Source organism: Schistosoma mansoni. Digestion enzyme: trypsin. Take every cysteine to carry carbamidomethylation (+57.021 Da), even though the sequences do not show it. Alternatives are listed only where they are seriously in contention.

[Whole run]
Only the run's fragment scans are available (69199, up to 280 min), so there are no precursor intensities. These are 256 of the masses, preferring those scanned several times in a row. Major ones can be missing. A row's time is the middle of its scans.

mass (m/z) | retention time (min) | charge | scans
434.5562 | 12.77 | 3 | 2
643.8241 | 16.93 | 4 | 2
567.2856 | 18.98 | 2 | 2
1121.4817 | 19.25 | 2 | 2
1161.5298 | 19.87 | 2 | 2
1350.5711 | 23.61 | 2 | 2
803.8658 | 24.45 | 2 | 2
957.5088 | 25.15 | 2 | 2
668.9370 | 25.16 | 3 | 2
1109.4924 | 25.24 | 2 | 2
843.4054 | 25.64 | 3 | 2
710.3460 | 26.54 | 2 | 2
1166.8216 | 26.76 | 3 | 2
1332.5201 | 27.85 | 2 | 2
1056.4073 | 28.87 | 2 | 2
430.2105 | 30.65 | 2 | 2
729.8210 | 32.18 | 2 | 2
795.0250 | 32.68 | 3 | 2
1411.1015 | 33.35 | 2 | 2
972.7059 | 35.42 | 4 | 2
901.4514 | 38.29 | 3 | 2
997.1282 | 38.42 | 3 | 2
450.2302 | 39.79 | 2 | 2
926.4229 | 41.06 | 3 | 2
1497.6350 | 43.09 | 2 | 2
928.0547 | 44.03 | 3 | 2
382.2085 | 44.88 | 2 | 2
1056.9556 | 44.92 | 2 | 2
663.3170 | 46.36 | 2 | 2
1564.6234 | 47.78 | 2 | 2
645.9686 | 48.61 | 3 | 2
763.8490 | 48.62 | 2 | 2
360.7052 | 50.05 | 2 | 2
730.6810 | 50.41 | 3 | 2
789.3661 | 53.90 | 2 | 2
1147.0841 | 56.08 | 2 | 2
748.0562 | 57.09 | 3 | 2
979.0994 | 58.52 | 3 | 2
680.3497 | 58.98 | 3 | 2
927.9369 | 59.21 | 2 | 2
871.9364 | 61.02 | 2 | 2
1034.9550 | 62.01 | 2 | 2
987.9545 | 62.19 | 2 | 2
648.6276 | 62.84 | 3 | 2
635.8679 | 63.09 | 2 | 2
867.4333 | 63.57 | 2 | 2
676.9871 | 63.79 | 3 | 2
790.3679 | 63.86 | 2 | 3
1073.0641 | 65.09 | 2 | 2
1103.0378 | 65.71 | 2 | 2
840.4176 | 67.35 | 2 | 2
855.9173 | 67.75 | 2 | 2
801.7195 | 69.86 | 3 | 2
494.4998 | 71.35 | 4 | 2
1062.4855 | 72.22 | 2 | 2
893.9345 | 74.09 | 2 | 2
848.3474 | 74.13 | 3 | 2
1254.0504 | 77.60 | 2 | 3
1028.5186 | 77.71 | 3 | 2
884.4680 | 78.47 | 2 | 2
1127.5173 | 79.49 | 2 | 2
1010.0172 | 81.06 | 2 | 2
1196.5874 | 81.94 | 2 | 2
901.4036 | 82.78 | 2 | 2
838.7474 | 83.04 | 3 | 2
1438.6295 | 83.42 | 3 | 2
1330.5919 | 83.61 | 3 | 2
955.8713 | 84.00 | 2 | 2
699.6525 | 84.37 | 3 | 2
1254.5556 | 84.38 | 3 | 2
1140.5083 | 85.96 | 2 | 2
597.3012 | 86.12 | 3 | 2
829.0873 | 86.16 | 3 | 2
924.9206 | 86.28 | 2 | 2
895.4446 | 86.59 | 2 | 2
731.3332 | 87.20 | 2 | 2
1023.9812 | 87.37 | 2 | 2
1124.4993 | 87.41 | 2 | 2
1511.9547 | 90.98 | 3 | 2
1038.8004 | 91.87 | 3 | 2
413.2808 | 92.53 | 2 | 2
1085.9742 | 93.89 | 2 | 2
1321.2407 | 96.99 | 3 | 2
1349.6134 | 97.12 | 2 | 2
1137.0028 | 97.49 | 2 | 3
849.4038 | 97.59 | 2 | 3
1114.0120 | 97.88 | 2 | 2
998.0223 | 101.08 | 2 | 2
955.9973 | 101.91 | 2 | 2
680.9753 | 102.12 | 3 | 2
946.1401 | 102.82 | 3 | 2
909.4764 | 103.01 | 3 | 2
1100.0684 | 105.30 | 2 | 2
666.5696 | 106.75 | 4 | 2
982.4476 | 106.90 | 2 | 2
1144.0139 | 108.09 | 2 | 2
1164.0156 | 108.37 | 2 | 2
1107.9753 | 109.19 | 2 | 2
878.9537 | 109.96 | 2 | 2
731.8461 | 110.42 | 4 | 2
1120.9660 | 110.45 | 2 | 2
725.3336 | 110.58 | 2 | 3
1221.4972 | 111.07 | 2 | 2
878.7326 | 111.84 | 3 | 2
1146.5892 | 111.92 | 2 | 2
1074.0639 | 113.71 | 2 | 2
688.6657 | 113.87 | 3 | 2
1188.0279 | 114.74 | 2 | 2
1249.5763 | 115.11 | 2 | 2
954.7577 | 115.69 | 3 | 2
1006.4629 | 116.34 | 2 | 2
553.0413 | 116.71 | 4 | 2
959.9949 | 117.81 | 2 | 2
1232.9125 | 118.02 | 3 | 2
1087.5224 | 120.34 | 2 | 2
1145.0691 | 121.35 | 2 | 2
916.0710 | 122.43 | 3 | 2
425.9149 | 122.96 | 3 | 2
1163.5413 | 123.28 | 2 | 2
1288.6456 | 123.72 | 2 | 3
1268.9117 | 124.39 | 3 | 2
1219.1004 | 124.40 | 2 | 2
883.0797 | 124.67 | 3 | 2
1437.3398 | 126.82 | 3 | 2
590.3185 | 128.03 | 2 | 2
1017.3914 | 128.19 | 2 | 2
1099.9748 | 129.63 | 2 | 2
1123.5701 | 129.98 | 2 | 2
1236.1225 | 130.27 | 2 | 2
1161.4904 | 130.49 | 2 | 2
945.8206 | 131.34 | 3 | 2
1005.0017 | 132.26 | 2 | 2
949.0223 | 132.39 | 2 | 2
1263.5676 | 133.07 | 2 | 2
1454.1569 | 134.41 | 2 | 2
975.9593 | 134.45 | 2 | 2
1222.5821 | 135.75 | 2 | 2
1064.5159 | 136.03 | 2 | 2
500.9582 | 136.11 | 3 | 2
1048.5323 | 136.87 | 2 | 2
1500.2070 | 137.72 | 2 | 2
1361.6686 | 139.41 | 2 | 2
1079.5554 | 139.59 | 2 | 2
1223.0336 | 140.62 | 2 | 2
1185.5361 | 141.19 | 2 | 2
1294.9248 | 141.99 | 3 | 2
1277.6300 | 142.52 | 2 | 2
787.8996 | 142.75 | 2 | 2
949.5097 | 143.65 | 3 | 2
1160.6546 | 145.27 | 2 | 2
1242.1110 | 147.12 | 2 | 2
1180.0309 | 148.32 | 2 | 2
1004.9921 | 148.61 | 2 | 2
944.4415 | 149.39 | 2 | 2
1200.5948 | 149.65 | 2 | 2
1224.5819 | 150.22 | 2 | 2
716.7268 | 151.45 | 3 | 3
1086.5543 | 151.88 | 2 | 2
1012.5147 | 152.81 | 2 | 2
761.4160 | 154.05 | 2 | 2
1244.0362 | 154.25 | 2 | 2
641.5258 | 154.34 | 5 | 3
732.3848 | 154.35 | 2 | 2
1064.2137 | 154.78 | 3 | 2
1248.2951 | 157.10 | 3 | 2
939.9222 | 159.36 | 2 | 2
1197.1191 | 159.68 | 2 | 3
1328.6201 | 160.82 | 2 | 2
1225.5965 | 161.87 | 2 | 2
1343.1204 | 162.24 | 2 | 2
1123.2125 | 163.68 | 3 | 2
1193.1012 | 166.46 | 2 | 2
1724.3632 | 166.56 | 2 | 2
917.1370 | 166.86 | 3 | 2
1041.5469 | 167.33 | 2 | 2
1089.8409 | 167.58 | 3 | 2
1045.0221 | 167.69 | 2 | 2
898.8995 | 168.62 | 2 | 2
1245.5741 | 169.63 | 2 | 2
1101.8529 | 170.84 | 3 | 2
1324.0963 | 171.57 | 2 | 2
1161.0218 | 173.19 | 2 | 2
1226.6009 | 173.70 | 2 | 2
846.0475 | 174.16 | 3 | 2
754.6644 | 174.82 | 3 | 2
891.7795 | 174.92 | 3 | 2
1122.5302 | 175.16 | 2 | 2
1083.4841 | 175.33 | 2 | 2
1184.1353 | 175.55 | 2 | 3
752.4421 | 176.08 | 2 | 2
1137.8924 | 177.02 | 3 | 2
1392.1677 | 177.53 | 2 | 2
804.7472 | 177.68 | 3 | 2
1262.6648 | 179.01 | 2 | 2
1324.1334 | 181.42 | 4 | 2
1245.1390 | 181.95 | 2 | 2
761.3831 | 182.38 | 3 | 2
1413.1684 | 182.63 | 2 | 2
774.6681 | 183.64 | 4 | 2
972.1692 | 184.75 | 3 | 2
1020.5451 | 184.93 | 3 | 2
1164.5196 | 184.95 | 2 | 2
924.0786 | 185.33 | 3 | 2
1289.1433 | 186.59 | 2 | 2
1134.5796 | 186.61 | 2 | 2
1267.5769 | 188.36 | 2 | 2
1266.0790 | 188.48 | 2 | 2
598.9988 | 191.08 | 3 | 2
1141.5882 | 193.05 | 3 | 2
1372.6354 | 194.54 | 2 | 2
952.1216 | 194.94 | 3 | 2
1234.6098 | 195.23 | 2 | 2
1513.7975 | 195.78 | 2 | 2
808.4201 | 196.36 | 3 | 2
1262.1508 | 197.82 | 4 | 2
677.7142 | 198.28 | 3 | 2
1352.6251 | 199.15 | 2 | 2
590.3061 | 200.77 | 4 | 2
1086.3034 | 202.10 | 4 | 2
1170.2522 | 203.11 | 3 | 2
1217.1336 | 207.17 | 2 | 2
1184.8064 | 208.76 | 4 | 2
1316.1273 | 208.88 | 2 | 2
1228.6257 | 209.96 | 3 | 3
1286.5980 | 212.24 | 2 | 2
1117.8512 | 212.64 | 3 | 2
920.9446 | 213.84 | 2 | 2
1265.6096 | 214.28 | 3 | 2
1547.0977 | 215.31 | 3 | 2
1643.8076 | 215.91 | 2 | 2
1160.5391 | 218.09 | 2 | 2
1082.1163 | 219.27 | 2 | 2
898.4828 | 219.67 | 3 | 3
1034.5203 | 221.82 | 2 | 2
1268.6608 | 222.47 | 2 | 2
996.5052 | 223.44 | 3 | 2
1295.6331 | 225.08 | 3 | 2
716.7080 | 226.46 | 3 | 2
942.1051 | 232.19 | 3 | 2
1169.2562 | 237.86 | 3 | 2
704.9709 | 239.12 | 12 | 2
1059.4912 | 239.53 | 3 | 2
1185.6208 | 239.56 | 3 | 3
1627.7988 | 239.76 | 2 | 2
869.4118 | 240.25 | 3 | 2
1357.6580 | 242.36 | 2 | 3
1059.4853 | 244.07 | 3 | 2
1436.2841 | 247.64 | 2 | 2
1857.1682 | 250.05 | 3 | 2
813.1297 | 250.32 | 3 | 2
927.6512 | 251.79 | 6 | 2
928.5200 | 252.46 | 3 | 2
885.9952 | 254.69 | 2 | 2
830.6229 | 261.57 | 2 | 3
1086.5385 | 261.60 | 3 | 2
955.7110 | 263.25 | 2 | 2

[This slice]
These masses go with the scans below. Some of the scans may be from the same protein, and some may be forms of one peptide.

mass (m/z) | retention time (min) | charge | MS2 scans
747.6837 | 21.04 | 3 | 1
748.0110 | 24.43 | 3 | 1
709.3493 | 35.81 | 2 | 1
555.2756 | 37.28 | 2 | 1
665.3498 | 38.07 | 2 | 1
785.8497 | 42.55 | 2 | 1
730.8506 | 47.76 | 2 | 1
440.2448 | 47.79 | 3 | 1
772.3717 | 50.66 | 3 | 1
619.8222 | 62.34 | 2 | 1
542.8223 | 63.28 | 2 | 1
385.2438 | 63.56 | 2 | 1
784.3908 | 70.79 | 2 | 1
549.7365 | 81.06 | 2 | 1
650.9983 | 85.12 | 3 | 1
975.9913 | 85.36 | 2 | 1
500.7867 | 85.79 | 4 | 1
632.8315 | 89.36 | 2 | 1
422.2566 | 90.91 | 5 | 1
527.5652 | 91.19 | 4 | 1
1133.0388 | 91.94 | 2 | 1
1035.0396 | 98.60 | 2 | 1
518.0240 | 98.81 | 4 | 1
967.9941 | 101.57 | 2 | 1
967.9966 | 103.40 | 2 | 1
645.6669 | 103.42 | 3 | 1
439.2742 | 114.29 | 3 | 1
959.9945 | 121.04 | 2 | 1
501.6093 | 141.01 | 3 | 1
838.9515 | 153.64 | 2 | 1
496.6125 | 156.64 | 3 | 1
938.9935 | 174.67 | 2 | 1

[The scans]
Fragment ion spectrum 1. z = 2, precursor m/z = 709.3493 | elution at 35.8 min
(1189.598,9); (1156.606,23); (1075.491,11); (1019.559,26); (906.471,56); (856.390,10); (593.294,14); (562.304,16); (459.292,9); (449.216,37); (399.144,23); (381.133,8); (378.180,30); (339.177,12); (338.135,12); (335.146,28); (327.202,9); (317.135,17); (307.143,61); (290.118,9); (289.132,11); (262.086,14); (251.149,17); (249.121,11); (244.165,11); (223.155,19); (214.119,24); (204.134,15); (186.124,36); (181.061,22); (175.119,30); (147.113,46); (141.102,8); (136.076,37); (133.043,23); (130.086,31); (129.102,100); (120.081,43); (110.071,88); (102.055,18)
Annotation:
147.113  y1
307.143  y2
378.180  y3
449.216  y4
562.304  y5
906.471  y9
1019.559  y10
1156.606  y11
262.086  b2
399.144  b3
856.390  b8
129.102  y1-18
130.086  y1-17
289.132  y2-18
290.118  y2-17
335.146  b3-64
381.133  b3-18
223.155  internal HL-28
251.149  internal HL
110.071  imm H
133.043  imm C(cam)
Plausible peptides:
  NM[Oxidation]HLGTSVIAACK (near certain, 99%)
Protein: Uncharacterized protein (O17462)

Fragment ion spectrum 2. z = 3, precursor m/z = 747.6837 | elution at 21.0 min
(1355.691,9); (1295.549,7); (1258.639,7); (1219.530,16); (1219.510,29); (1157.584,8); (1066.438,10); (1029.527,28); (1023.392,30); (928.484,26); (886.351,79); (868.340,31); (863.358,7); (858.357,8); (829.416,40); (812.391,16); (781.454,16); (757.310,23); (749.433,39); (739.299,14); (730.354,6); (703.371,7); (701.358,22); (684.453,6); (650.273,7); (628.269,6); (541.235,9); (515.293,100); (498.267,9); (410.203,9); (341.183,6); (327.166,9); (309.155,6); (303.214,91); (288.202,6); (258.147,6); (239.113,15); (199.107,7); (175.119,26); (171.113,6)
Annotation:
175.119  y1
303.214  y2
515.293  y4
258.147  y4(2+)
701.358  y6
829.416  y7
928.484  y8
1029.527  y9
1157.584  y10
1258.639  y11
1355.691  y12
239.113  b2
541.235  b5
628.269  b6
757.310  b7
886.351  b8
498.267  y4-17
812.391  y7-17
739.299  b7-18
868.340  b8-18
1066.438  b10-18
1295.549  b12-18
858.357  a8
171.113  internal PT-28
199.107  internal PT
309.155  internal PTQ-18
327.166  internal PTQ
341.183  internal PDK
Plausible peptides:
  HTSTNSEEPTQTVQADPDKR (near certain, 99%)
Protein: HTH La-type RNA-binding domain-containing protein (A0A3Q0KF80)

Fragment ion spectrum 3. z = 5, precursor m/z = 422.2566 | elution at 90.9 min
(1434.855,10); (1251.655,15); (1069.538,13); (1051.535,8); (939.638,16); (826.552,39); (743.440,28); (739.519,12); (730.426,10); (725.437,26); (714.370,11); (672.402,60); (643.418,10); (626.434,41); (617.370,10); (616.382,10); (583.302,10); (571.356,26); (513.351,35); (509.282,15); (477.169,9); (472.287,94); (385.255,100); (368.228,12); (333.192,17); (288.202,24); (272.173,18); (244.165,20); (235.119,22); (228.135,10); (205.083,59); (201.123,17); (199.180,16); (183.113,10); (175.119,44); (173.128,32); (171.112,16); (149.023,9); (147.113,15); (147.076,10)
Annotation:
175.119  y1
288.202  y2
385.255  y3
513.351  y4
626.434  y5
739.519  y6
826.552  y7
939.638  y8
368.228  y3-17
1434.855  y12-18
Plausible peptides:
  VSSGVKPHTFQLSLLKPIR (very likely, 90%)
Protein: HTH La-type RNA-binding domain-containing protein (A0A3Q0KF80)
Apparently also in the isolation window: VATVSLPR, charge 2, m/z 421.76; its peaks: b2 171.112, y2 272.173, y4 472.287, y5 571.356, y6 672.402, y7 743.440

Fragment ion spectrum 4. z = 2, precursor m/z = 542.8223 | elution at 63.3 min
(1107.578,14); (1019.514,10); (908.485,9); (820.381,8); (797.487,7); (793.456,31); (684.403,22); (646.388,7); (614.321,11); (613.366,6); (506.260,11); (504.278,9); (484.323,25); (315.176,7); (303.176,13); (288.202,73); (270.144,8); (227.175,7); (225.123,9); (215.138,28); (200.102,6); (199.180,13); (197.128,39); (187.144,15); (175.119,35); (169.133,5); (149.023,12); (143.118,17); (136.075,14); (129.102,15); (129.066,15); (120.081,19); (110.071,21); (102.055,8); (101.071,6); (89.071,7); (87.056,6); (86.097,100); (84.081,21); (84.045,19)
Annotation:
175.119  y1
484.323  y4
613.366  y5
684.403  y6
797.487  y7
270.144  b3-18
84.045  imm E-18
86.097  imm L/I
102.055  imm E
Plausible peptides:
  VSTLAEPLVR (near certain, 99%)
Protein: Sec61 gamma subunit, putative (G4M1B5)

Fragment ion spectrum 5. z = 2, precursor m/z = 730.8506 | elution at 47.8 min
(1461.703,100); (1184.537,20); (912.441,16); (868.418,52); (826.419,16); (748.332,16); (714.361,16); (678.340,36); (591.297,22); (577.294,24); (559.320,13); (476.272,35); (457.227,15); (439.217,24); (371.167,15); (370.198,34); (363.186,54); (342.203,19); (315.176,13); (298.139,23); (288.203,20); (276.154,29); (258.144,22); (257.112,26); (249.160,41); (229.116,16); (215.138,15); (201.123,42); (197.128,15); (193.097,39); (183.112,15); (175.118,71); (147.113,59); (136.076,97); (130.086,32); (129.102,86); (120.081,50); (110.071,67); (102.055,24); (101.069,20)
Annotation:
175.118  y1
559.320  y5
868.418  y8
1184.537  y11
249.160  a2
102.055  imm E
110.071  imm H
136.076  imm Y
Plausible peptides:
  YIANMHGDEVVGR (very likely, 90%)
Protein: Carboxypeptidase N catalytic chain (A0A3Q0KU19)

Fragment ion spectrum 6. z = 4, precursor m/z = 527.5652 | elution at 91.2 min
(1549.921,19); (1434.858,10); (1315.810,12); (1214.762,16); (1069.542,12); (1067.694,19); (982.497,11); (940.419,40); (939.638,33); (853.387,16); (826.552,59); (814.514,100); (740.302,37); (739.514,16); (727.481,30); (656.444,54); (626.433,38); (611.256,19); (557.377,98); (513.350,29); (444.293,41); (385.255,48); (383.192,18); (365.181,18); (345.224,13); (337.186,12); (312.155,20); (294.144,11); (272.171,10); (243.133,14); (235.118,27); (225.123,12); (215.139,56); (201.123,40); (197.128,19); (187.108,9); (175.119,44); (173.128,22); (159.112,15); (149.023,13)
The same neutral mass as scan 3, in a different charge state and at about the same time. The peaks in common include that scan's y1, y3, y4, y5, y6, y7 and y8.
Annotation:
175.119  y1
385.255  y3
513.350  y4
626.433  y5
739.514  y6
826.552  y7
939.638  y8
1067.694  y9
1214.762  y10
1315.810  y11
1549.921  y13
187.108  b2
1434.858  y12-18
159.112  a2
Plausible peptides:
  VSSGVKPHTFQLSLLKPIR (near certain, 99%)
Protein: HTH La-type RNA-binding domain-containing protein (A0A3Q0KF80)

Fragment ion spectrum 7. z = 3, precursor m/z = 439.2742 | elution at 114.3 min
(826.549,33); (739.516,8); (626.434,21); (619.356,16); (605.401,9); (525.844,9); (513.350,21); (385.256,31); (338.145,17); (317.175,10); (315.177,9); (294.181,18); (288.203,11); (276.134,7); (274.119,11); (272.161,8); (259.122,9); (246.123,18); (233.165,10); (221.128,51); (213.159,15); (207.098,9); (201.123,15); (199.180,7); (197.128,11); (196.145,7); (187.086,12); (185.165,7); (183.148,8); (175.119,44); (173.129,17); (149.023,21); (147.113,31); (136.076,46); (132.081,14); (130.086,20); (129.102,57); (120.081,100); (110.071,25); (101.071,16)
Against scan 6, the neutral mass is about 791.43 Da lighter. Recurring here: that scan's y1, y3, y4, y5, y6 and y7.
Annotation:
175.119  y1
288.203  y2
385.256  y3
513.350  y4
626.434  y5
739.516  y6
826.549  y7
221.128  a2
173.129  internal LS-28
201.123  internal LS
276.134  internal FQ
101.071  imm Q
120.081  imm F
Plausible peptides:
  TFQLSLLKPIR (near certain, 99%)
Protein: HTH La-type RNA-binding domain-containing protein (A0A3Q0KF80)

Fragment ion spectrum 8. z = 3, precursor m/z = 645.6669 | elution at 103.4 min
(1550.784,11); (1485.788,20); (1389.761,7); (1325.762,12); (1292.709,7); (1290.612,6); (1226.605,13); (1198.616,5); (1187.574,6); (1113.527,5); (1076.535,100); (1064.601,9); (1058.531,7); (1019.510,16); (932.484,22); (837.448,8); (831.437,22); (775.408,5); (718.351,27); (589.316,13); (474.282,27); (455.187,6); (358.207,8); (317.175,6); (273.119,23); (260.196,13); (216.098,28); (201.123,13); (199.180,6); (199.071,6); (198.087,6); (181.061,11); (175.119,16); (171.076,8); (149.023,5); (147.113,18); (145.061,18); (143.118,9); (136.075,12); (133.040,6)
Annotation:
147.113  y1
260.196  y2
1389.761  y12
145.061  b2
216.098  b3
273.119  b4
1325.762  y12-64
1485.788  y13-64
198.087  b3-18
Plausible peptides:
  SGAGICSMGVM[Oxidation]RPELIIK (toss-up, 55%)
  SGAGICSM[Oxidation]GVMRPELIIK (long shot, 35%)
Positional isomers that this scan does not fully resolve.
Protein: V-type proton ATPase proteolipid subunit (G4LXI9)

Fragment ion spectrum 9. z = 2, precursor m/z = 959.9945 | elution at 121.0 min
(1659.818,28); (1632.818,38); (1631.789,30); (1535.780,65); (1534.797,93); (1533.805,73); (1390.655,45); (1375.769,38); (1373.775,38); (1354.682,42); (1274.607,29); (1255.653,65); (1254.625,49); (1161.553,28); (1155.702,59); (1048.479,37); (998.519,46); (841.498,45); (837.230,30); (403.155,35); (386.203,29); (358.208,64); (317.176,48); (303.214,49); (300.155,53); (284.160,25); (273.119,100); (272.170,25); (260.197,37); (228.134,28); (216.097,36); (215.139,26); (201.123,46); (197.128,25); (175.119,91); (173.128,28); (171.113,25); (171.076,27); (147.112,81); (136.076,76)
Annotation:
147.112  y1
260.197  y2
1155.702  y10
1373.775  y12
1533.805  y13
216.097  b3
273.119  b4
386.203  b5
358.208  a5
1534.797  y13 isotope
Plausible peptides:
  SGAGICSMGVMRPELIIK (very likely, 90%)
Protein: V-type proton ATPase proteolipid subunit (G4LXI9)

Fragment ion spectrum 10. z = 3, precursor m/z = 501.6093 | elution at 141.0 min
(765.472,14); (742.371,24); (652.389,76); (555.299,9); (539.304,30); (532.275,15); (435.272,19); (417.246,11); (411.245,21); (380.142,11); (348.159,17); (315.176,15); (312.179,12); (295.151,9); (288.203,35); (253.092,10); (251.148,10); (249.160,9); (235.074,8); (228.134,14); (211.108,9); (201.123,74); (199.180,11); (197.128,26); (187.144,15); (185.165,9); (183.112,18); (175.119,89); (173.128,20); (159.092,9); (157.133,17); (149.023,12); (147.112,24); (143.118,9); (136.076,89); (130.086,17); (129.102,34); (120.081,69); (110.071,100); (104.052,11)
Annotation:
175.119  y1
312.179  y2
411.245  y3
539.304  y4
652.389  y5
765.472  y6
235.074  b2
348.159  b3
295.151  y2-17
173.128  internal SL-28
183.112  internal SL-18
201.123  internal SL
228.134  internal LN
104.052  imm M
110.071  imm H
136.076  imm Y
Plausible peptides:
  M[Oxidation]SLLNYILQVHR (near certain, 99%)
Protein: Carboxypeptidase N catalytic chain (A0A3Q0KU19)

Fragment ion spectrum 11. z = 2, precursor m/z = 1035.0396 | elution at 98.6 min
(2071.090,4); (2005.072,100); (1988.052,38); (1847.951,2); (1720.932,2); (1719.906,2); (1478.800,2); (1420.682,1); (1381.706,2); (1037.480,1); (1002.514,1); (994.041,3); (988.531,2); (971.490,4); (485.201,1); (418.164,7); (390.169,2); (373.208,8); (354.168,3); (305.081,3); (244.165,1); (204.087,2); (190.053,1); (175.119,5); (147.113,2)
Annotation:
175.119  y1
1002.514  b8
Plausible peptides:
  RPWSPHLQVYSSPLVM[Oxidation]R (toss-up, 60%)
  KLCLPNHNSQSIRTGSTR (long shot, 15%)
  other (long shot, 25%)
Different peptides fit this precursor.
Protein: Uncharacterized protein (O17462), if the peptide is right

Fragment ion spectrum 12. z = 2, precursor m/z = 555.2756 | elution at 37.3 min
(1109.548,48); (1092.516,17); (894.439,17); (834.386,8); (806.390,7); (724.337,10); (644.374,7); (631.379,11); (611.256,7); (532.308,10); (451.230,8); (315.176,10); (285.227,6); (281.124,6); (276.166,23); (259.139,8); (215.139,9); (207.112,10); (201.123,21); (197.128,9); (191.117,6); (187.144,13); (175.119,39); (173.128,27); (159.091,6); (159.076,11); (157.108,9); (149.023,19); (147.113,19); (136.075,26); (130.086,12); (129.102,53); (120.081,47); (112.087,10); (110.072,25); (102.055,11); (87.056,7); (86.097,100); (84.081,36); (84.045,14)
Annotation:
175.119  y1
276.166  y2
834.386  b6
157.108  y1-18
259.139  y2-17
806.390  a6
1109.548  precursor
84.045  imm E-18
102.055  imm E
112.087  imm R-17
120.081  imm F
159.091  imm W
Plausible peptides:
  RQFSWETR (very likely, 90%)
Protein: HTH La-type RNA-binding domain-containing protein (A0A3Q0KF80)

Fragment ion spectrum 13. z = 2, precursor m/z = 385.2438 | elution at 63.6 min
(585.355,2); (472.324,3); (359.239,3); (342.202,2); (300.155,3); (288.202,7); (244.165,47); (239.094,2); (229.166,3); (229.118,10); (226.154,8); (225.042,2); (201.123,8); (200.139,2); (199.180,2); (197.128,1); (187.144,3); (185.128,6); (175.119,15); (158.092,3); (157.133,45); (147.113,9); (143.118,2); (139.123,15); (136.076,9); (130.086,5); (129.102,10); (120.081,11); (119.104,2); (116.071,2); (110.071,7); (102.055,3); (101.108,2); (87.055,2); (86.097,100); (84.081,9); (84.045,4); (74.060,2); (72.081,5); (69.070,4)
Annotation:
147.113  y1
244.165  y2
585.355  y5
185.128  b2
300.155  b3
129.102  y1-18
130.086  y1-17
226.154  y2-18
157.133  a2
201.123  internal ID-28
229.118  internal ID
342.202  internal IDL
84.081  imm K-17
86.097  imm L/I
101.108  imm K
Plausible peptides:
  AIDLIPK (toss-up, 40%)
  other (toss-up, 60%)
Protein: HTH La-type RNA-binding domain-containing protein (A0A3Q0KF80), if the peptide is right

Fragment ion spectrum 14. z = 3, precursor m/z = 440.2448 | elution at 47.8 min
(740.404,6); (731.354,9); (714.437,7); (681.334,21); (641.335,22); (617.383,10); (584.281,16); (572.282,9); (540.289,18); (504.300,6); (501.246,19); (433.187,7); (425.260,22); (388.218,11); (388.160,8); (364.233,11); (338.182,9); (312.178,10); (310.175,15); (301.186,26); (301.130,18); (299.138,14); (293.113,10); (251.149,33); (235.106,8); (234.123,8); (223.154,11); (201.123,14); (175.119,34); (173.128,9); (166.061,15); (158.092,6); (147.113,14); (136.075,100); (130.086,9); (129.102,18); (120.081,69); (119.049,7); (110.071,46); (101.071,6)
Annotation:
175.119  y1
312.178  y2
425.260  y3
540.289  y4
641.335  y5
740.404  y6
251.149  b2
364.233  b3
158.092  y1-17
223.154  a2
338.182  internal HIS
101.071  imm Q
110.071  imm H
Plausible peptides:
  IHISQVTDLHR (near certain, 99%)
Protein: HTH La-type RNA-binding domain-containing protein (A0A3Q0KF80)

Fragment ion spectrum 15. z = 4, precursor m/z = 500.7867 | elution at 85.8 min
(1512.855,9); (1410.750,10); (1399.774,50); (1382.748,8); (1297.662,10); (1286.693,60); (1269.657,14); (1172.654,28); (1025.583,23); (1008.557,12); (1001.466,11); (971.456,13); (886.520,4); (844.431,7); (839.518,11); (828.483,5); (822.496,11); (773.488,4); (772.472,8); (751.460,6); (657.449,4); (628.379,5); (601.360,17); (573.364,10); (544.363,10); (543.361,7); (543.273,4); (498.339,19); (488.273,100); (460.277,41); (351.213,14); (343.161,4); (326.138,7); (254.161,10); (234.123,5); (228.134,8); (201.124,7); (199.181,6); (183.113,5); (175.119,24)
Annotation:
175.119  y1
498.339  y4
839.518  y7
1025.583  y9
1172.654  y10
1286.693  y11
1399.774  y12
1512.855  y13
254.161  b2
351.213  b3
488.273  b4
601.360  b5
201.124  b5(3+)
828.483  b7
751.460  y6-17
822.496  y7-17
1008.557  y9-17
1269.657  y11-17
1382.748  y12-17
460.277  a4
573.364  a5
228.134  internal LN
Plausible peptides:
  RPPHILNFGEANRPLLR (near certain, 99%)
Protein: HTH La-type RNA-binding domain-containing protein (A0A3Q0KF80)

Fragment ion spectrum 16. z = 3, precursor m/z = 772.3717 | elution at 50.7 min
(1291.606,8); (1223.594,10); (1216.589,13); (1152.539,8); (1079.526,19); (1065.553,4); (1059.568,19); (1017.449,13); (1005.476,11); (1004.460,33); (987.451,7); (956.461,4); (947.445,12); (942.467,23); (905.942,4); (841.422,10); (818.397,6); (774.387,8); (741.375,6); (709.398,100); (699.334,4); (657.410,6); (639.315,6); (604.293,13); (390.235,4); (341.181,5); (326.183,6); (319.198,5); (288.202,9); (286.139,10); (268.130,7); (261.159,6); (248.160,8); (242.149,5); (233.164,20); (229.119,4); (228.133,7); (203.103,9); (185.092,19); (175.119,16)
Annotation:
248.160  y2
319.198  y3
390.235  y4
1059.568  y10
203.103  b2
947.445  y17-17(2+)
185.092  b2-18
286.139  b3-18
Plausible peptides:
  TTTTTAYSYEHPDKESLAATK (very likely, 90%)
Protein: Myb-like protein AA (A0A3Q0KHX9)

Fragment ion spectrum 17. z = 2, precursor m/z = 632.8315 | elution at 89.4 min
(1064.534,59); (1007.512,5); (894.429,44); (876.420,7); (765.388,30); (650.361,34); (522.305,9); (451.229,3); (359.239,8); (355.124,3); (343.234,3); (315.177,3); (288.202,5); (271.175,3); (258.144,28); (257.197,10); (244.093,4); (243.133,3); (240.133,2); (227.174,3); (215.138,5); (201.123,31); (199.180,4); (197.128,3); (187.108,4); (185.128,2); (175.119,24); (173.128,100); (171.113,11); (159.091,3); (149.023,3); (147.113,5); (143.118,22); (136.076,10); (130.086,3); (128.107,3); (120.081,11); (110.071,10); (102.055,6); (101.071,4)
Annotation:
175.119  y1
288.202  y2
359.239  y3
522.305  y4
650.361  y5
765.388  y6
894.429  y7
1007.512  y8
1064.534  y9
201.123  b2
258.144  b3
271.175  y2-17
876.420  y7-18
240.133  b3-18
173.128  a2
143.118  internal LG-28
171.113  internal LG
185.128  internal AI
215.138  internal LE-28
243.133  internal LE
244.093  internal DQ
101.071  imm Q
102.055  imm E
136.076  imm Y
Plausible peptides:
  SLGLEDQYAIR (near certain, 99%)
Protein: HTH La-type RNA-binding domain-containing protein (A0A3Q0KF80)

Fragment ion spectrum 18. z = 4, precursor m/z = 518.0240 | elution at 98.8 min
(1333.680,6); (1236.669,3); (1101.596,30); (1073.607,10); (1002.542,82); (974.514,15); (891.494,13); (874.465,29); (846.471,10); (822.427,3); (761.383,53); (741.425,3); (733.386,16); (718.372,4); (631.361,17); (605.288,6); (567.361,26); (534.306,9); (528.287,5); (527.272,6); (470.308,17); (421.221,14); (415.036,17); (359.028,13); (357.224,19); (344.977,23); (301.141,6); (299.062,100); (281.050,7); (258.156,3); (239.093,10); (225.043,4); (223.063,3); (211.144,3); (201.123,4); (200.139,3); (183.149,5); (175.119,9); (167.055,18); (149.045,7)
Annotation:
175.119  y1
421.221  y3
534.306  y4
631.361  y5
527.272  b4
761.383  b6
874.465  b7
1101.596  b9
258.156  y2-64
357.224  y3-64
470.308  y4-64
567.361  y5-64
741.425  y7-64
1333.680  b11-18
733.386  a6
846.471  a7
1073.607  a9
183.149  internal PL-28
211.144  internal PL
718.372  internal PWSPHL
Plausible peptides:
  RPWSPHLQVYSSPLVM[Oxidation]R (near certain, 99%)
Protein: Uncharacterized protein (O17462)

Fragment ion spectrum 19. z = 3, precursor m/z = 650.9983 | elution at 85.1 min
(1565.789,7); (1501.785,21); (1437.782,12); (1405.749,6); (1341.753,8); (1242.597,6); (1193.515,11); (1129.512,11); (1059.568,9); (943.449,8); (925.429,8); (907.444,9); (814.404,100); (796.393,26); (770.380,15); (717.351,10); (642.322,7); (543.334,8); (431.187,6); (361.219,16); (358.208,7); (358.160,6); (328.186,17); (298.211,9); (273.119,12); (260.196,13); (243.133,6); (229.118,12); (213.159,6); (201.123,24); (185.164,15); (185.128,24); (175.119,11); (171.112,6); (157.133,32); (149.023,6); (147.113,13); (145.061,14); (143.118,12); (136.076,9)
Against scan 9, the neutral mass is about 32.00 Da heavier. Recurring here: that scan's b4, y1 and y2. Shifted by that mass: that scan's y12 to 1405.749, y13 to 1565.789.
Annotation:
147.113  y1
260.196  y2
1405.749  y12
1565.789  y13
145.061  b2
273.119  b4
1341.753  y12-64
1501.785  y13-64
Plausible peptides:
  SGAGICSM[Oxidation]GVM[Oxidation]RPELIIK (very likely, 90%)
Protein: V-type proton ATPase proteolipid subunit (G4LXI9)

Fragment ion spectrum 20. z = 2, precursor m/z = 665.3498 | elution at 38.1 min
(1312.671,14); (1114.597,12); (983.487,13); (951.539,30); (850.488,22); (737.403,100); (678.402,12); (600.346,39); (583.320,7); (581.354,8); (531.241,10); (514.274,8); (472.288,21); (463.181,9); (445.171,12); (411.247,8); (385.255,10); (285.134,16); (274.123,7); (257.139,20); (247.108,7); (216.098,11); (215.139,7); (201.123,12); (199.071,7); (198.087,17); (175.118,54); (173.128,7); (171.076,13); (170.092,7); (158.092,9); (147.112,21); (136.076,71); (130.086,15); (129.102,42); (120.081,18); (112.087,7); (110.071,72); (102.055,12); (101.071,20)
Annotation:
175.118  y1
385.255  y3
472.288  y4
600.346  y5
737.403  y6
850.488  y7
951.539  y8
1114.597  y9
216.098  b2
158.092  y1-17
583.320  y5-17
198.087  b2-18
199.071  b2-17
463.181  b4-17
101.071  a1
215.139  internal TI
110.071  imm H
112.087  imm R-17
136.076  imm Y
Plausible peptides:
  QSYTIHQSPLR (near certain, 99%)
Protein: Myb-like protein AA (A0A3Q0KHX9)

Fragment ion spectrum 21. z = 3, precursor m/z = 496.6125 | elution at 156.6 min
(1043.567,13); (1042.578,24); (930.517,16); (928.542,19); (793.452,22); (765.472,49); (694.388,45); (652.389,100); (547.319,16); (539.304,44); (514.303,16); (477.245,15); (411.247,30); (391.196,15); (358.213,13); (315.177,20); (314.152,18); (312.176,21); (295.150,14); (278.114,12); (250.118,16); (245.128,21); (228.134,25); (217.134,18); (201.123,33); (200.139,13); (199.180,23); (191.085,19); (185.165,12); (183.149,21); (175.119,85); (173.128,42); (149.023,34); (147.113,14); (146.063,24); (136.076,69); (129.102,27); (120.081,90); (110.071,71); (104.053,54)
Annotation:
175.119  y1
312.176  y2
411.247  y3
539.304  y4
652.389  y5
765.472  y6
928.542  y7
1042.578  y8
295.150  y2-17
314.152  b3-18
930.517  b8-18
191.085  a2
173.128  internal SL-28
200.139  internal LN-28
201.123  internal SL
228.134  internal LN
250.118  internal NY-28
278.114  internal NY
391.196  internal LNY
104.053  imm M
110.071  imm H
136.076  imm Y
Plausible peptides:
  MSLLNYILQVHR isolated at M+1 (near certain, 99%)
Protein: Carboxypeptidase N catalytic chain (A0A3Q0KU19)

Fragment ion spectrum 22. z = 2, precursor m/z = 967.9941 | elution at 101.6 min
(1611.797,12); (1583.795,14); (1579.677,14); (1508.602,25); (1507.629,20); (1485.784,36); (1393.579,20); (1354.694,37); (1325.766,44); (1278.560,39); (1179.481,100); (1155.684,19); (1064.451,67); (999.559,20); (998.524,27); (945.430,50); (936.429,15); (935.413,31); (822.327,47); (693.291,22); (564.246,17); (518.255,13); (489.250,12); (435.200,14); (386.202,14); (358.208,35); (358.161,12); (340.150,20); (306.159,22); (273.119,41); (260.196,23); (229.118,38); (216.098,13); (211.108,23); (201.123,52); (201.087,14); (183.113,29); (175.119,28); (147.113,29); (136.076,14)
Against scan 19, the neutral mass is about 16.00 Da lighter. Recurring here: that scan's b4, y1 and y2.
Annotation:
147.113  y1
260.196  y2
1155.684  y10
216.098  b3
273.119  b4
386.202  b5
1325.766  y12-64
1485.784  y13-64
1611.797  b16-64
358.208  a5
Plausible peptides:
  SGAGICSM[Oxidation]GVMRPELIIK (very likely, 85%)
  other (long shot, 15%)
Protein: V-type proton ATPase proteolipid subunit (G4LXI9)
Apparently also in the isolation window: EVEANDVDEIEEEEMR, charge 2, m/z 968.41; its peaks: y1 175.119, b2 229.118, y2 306.159, b3 358.161, y3 435.200, y4 564.246, y5 693.291, y6 822.327, y7 935.413, y8 1064.451, y9 1179.481, y11 1393.579, y12 1507.629

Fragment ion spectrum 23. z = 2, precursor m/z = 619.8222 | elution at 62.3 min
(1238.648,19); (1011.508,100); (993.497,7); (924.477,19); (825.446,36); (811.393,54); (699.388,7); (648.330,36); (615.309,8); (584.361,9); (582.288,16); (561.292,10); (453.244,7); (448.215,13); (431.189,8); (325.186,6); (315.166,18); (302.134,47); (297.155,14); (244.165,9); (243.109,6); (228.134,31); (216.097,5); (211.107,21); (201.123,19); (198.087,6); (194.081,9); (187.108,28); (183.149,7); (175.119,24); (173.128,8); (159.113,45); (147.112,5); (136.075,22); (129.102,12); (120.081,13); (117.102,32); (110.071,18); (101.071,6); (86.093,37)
Annotation:
175.119  y1
448.215  y4
561.292  y5
648.330  y6
811.393  y7
924.477  y8
1011.508  y9
228.134  b2
315.166  b3
431.189  y4-17
993.497  y9-18
211.107  b2-17
297.155  b3-18
173.128  internal SL-28
198.087  internal QS-18
201.123  internal SL
216.097  internal QS
101.071  imm Q
136.075  imm Y
Plausible peptides:
  VQSLYSISGER (near certain, 99%)
Protein: HTH La-type RNA-binding domain-containing protein (A0A3Q0KF80)

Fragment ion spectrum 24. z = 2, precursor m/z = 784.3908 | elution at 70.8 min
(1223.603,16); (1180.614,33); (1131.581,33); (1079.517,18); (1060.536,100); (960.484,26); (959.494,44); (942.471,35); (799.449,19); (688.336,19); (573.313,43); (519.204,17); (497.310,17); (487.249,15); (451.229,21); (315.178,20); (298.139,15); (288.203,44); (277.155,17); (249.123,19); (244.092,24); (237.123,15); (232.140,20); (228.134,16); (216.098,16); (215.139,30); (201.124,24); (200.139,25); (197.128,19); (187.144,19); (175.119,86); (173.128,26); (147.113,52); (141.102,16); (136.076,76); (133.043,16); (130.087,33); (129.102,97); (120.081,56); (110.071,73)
Annotation:
175.119  y1
232.140  y2
573.313  y5
688.336  y6
959.494  y9
1060.536  y10
1223.603  y11
942.471  y9-17
129.102  a2
187.144  internal TL-28
197.128  internal TL-18
200.139  internal NL-28
215.139  internal TL
228.134  internal NL
136.076  imm Y
Plausible peptides:
  VGSTYTGTLDNNLGR (near certain, 99%)
Protein: 116 kDa U5 small nuclear ribonucleoprotein component (A0A3Q0KJE0)

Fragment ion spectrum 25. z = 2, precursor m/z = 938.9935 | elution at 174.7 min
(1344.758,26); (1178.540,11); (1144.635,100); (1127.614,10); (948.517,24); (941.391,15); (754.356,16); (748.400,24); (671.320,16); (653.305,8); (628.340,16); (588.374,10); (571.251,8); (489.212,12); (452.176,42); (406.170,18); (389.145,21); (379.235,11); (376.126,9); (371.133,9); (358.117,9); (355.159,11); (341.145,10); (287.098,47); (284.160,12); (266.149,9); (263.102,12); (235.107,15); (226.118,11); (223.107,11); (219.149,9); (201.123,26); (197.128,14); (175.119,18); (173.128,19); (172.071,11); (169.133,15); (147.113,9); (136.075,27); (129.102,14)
Annotation:
147.113  y1
588.374  y5
748.400  y6
948.517  y8
1144.635  y10
1344.758  y12
172.071  b2
287.098  b3
129.102  y1-18
1127.614  y10-17
266.149  internal PVS-18
284.160  internal PVS
358.117  internal CNT-18
376.126  internal CNT
489.212  internal ICNT
671.320  internal PVSICN
Plausible peptides:
  GNDFVSLPVSICNTLLK (near certain, 99%)
Protein: HTH La-type RNA-binding domain-containing protein (A0A3Q0KF80)

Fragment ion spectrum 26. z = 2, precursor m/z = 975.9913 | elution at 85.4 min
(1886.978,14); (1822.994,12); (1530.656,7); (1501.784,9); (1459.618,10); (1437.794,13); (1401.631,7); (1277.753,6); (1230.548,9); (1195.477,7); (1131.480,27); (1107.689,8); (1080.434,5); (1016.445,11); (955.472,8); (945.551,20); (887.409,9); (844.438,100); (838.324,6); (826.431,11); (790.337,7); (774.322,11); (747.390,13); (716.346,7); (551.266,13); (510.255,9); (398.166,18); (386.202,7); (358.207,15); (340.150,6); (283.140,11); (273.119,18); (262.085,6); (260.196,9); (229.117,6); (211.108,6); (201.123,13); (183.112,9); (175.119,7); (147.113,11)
Same neutral mass as scan 19, in a different charge state and at about the same time. Recurring here: scan 19's b4, y1 and y2.
Annotation:
147.113  y1
260.196  y2
273.119  b4
386.202  b5
1107.689  y10-64
1501.784  y13-64
1401.631  b14-64
358.207  a5
Plausible peptides:
  SGAGICSM[Oxidation]GVM[Oxidation]RPELIIK (toss-up, 60%)
  MSSRTALFGRPQQSQTR (long shot, 10%)
  other (long shot, 30%)
Different peptides fit this precursor.
Protein: V-type proton ATPase proteolipid subunit (G4LXI9), if the peptide is right

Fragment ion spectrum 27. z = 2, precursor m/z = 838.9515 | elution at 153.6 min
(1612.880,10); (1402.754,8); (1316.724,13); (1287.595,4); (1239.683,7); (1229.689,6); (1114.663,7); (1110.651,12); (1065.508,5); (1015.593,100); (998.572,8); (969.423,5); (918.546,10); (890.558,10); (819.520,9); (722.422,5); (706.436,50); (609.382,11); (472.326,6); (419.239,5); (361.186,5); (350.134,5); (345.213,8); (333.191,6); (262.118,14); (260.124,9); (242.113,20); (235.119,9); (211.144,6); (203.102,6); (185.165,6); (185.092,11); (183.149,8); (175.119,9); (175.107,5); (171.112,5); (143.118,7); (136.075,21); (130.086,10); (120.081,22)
Annotation:
175.119  y1
722.422  y6
918.546  y8
1015.593  y9
1114.663  y10
1229.689  y11
1316.724  y12
262.118  b3
361.186  b4
998.572  y9-17
333.191  a4
120.081  imm F
Plausible peptides:
  GGFVSDVPPVFTVTVR (near certain, 99%)
Protein: Translocon-associated protein subunit delta (G4VHM6)

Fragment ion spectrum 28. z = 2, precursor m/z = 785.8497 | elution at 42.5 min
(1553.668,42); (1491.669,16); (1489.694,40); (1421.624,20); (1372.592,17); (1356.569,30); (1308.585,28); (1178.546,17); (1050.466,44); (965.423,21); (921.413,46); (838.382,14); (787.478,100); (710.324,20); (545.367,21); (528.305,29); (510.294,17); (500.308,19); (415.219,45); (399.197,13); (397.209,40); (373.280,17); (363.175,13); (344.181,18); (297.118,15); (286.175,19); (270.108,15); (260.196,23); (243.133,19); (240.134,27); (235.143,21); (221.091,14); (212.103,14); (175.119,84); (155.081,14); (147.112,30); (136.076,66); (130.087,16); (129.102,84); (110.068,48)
Annotation:
175.119  y1
710.324  y5
838.382  y6
1050.466  y8-64
Plausible peptides:
  QAEKEM[Oxidation]QSFWDR (very likely, 90%)
Protein: Uncharacterized protein (O17462)

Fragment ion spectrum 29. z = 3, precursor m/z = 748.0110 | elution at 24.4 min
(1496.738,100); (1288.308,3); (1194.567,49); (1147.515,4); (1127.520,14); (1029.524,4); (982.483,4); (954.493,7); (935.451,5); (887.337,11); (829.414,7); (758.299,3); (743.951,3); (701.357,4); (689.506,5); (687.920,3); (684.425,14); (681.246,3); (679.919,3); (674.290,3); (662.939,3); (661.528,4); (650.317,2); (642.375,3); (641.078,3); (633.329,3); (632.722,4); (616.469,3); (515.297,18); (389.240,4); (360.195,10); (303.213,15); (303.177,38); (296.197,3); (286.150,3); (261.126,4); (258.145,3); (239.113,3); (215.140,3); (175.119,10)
Relative to scan 2, this peptide measures about 0.98 Da heavier. The peaks in common include scan 2's b2, y1, y2, y4, y6, y7 and y9. Shifted by that mass: scan 2's b7 to 758.299, b8 to 887.337.
Annotation:
175.119  y1
303.213  y2
515.297  y4
701.357  y6
829.414  y7
1029.524  y9
239.113  b2
758.299  b7
887.337  b8
Plausible peptides:
  HTSTN[Deamidated]SEEPTQTVQADPDKR (likely, 80%)
  other (long shot, 20%)
Protein: HTH La-type RNA-binding domain-containing protein (A0A3Q0KF80), if the peptide is right

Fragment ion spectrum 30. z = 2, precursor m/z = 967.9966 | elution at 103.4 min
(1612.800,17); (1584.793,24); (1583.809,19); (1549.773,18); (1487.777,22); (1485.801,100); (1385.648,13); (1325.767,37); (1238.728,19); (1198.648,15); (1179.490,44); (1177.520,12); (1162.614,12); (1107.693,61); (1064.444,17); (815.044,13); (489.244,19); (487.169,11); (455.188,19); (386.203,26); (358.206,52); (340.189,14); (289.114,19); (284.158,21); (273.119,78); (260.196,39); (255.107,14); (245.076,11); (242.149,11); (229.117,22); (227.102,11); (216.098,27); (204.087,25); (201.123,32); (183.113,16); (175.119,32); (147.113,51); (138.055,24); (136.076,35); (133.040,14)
The same precursor as scan 22, but 2 min later. Shared peaks include that scan's b3, b4, b5, y1 and y2.
Annotation:
147.113  y1
260.196  y2
216.098  b3
273.119  b4
386.203  b5
1238.728  y11-64
1325.767  y12-64
255.107  b4-18
358.206  a5
242.149  internal AGI
Plausible peptides:
  SGAGICSM[Oxidation]GVMRPELIIK (likely, 70%)
  SGAGICSMGVM[Oxidation]RPELIIK (long shot, 20%)
Positional isomers that this scan does not fully resolve.
Protein: V-type proton ATPase proteolipid subunit (G4LXI9)

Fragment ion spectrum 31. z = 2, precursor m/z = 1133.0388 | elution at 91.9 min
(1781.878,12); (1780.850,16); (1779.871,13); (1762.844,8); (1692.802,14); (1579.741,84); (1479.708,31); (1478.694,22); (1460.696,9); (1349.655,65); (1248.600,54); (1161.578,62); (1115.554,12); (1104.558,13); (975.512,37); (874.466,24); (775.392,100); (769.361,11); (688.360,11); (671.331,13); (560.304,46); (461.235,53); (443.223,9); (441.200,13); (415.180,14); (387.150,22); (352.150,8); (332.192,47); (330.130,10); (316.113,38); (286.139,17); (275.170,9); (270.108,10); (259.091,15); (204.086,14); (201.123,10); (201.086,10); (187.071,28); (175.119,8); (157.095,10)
Annotation:
275.170  y3
332.192  y4
461.235  y5
560.304  y6
688.360  y7
775.392  y8
874.466  y9
975.512  y10
1104.558  y11
1161.578  y12
1248.600  y13
1349.655  y14
1478.694  y15
1579.741  y16
1692.802  y17
1779.871  y18
157.095  b2
286.139  b3
415.180  b4
201.123  y2-17
443.223  y5-18
671.331  y7-17
1460.696  y15-18
1762.844  y18-17
769.361  b8-18
187.071  internal GE
201.086  internal EA
259.091  internal EE
316.113  internal GEE
330.130  internal EEA
387.150  internal GEEA
1479.708  y15 isotope
Plausible peptides:
  VGEEASLTETSGETVSQVEGGAK (near certain, 99%)
Protein: HTH La-type RNA-binding domain-containing protein (A0A3Q0KF80)

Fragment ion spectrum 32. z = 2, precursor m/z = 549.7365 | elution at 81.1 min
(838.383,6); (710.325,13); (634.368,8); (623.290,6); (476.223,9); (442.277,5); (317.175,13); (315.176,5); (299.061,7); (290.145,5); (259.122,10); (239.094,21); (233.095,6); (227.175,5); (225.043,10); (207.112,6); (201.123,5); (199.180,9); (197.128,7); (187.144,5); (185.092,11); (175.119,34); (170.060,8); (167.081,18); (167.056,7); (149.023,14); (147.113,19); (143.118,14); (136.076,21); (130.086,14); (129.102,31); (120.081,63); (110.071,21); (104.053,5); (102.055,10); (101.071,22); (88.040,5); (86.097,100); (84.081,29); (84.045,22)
Against scan 28, this peptide measures about 472.23 Da lighter. The peaks in common include scan 28's y1, y5 and y6.
Annotation:
175.119  y1
290.145  y2
476.223  y3
623.290  y4
710.325  y5
838.383  y6
102.055  a1
233.095  a2
84.045  imm E-18
88.040  imm D
101.071  imm Q
104.053  imm M
120.081  imm F
Plausible peptides:
  EMQSFWDR (near certain, 99%)
Protein: Uncharacterized protein (O17462)

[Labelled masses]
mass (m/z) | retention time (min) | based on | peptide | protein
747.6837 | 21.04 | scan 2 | HTSTNSEEPTQTVQADPDKR | HTH La-type RNA-binding domain-containing protein (A0A3Q0KF80)
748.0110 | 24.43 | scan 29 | HTSTN[Deamidated]SEEPTQTVQADPDKR (uncertain) | HTH La-type RNA-binding domain-containing protein (A0A3Q0KF80), if the peptide is right
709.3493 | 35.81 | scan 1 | NM[Oxidation]HLGTSVIAACK | Uncharacterized protein (O17462)
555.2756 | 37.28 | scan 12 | RQFSWETR | HTH La-type RNA-binding domain-containing protein (A0A3Q0KF80)
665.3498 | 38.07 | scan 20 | QSYTIHQSPLR | Myb-like protein AA (A0A3Q0KHX9)
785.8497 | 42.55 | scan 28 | QAEKEM[Oxidation]QSFWDR | Uncharacterized protein (O17462)
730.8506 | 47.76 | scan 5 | YIANMHGDEVVGR | Carboxypeptidase N catalytic chain (A0A3Q0KU19)
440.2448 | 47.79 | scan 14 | IHISQVTDLHR | HTH La-type RNA-binding domain-containing protein (A0A3Q0KF80)
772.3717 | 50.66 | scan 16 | TTTTTAYSYEHPDKESLAATK | Myb-like protein AA (A0A3Q0KHX9)
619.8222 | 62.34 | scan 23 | VQSLYSISGER | HTH La-type RNA-binding domain-containing protein (A0A3Q0KF80)
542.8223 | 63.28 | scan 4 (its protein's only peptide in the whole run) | VSTLAEPLVR | Sec61 gamma subunit, putative (G4M1B5) (rests on one peptide)
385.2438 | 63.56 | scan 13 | AIDLIPK (only a guess) | HTH La-type RNA-binding domain-containing protein (A0A3Q0KF80), if the peptide is right
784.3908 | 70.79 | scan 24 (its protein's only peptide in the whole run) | VGSTYTGTLDNNLGR | 116 kDa U5 small nuclear ribonucleoprotein component (A0A3Q0KJE0) (rests on one peptide)
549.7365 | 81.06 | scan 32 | EMQSFWDR | Uncharacterized protein (O17462)
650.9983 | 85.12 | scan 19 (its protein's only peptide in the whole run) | SGAGICSM[Oxidation]GVM[Oxidation]RPELIIK | V-type proton ATPase proteolipid subunit (G4LXI9) (rests on one peptide)
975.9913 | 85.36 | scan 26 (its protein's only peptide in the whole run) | SGAGICSM[Oxidation]GVM[Oxidation]RPELIIK (uncertain) | V-type proton ATPase proteolipid subunit (G4LXI9), if the peptide is right (rests on one peptide)
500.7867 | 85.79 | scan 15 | RPPHILNFGEANRPLLR | HTH La-type RNA-binding domain-containing protein (A0A3Q0KF80)
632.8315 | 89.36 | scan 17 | SLGLEDQYAIR | HTH La-type RNA-binding domain-containing protein (A0A3Q0KF80)
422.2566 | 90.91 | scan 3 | VSSGVKPHTFQLSLLKPIR | HTH La-type RNA-binding domain-containing protein (A0A3Q0KF80)
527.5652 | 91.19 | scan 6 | VSSGVKPHTFQLSLLKPIR | HTH La-type RNA-binding domain-containing protein (A0A3Q0KF80)
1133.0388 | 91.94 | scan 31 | VGEEASLTETSGETVSQVEGGAK | HTH La-type RNA-binding domain-containing protein (A0A3Q0KF80)
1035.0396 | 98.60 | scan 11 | RPWSPHLQVYSSPLVM[Oxidation]R (uncertain) | Uncharacterized protein (O17462), if the peptide is right
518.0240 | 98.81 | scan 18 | RPWSPHLQVYSSPLVM[Oxidation]R | Uncharacterized protein (O17462)
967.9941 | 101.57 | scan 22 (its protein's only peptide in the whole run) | SGAGICSM[Oxidation]GVMRPELIIK | V-type proton ATPase proteolipid subunit (G4LXI9) (rests on one peptide)
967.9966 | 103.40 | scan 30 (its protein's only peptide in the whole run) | SGAGICSM[Oxidation]GVMRPELIIK (site uncertain) | V-type proton ATPase proteolipid subunit (G4LXI9) (rests on one peptide)
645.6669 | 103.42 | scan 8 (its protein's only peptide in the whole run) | SGAGICSMGVM[Oxidation]RPELIIK (site uncertain) | V-type proton ATPase proteolipid subunit (G4LXI9) (rests on one peptide)
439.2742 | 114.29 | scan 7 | TFQLSLLKPIR | HTH La-type RNA-binding domain-containing protein (A0A3Q0KF80)
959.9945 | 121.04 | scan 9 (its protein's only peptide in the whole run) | SGAGICSMGVMRPELIIK | V-type proton ATPase proteolipid subunit (G4LXI9) (rests on one peptide)
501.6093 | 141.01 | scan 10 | M[Oxidation]SLLNYILQVHR | Carboxypeptidase N catalytic chain (A0A3Q0KU19)
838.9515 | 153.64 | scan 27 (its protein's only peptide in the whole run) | GGFVSDVPPVFTVTVR | Translocon-associated protein subunit delta (G4VHM6) (rests on one peptide)
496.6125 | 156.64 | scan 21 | MSLLNYILQVHR isolated at M+1 | Carboxypeptidase N catalytic chain (A0A3Q0KU19)
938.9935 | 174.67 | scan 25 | GNDFVSLPVSICNTLLK | HTH La-type RNA-binding domain-containing protein (A0A3Q0KF80)

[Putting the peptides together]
- Scans 1, 18, 28 and 32: 4 peptides of Uncharacterized protein (O17462). These scans cover residues 60-71, 77-93 and 132-144 of its 198 residues. Scan 11 may belong here too.
- Scans 2, 3, 6, 7, 12, 14, 15, 17, 23, 25 and 31: 10 peptides of HTH La-type RNA-binding domain-containing protein (A0A3Q0KF80). These scans cover residues 17-33, 83-99, 130-152, 157-175, 196-215, 251-258, 291-301, 316-326 and 349-359 of its 519 residues. Scans 13 and 29 may belong here too.
- Scans 5, 10 and 21: 2 peptides of Carboxypeptidase N catalytic chain (A0A3Q0KU19). These scans cover residues 86-98 and 329-340 of its 492 residues.
- Scans 16 and 20: 2 peptides of Myb-like protein AA (A0A3Q0KHX9). These scans cover residues 25-45 and 80-90 of its 256 residues.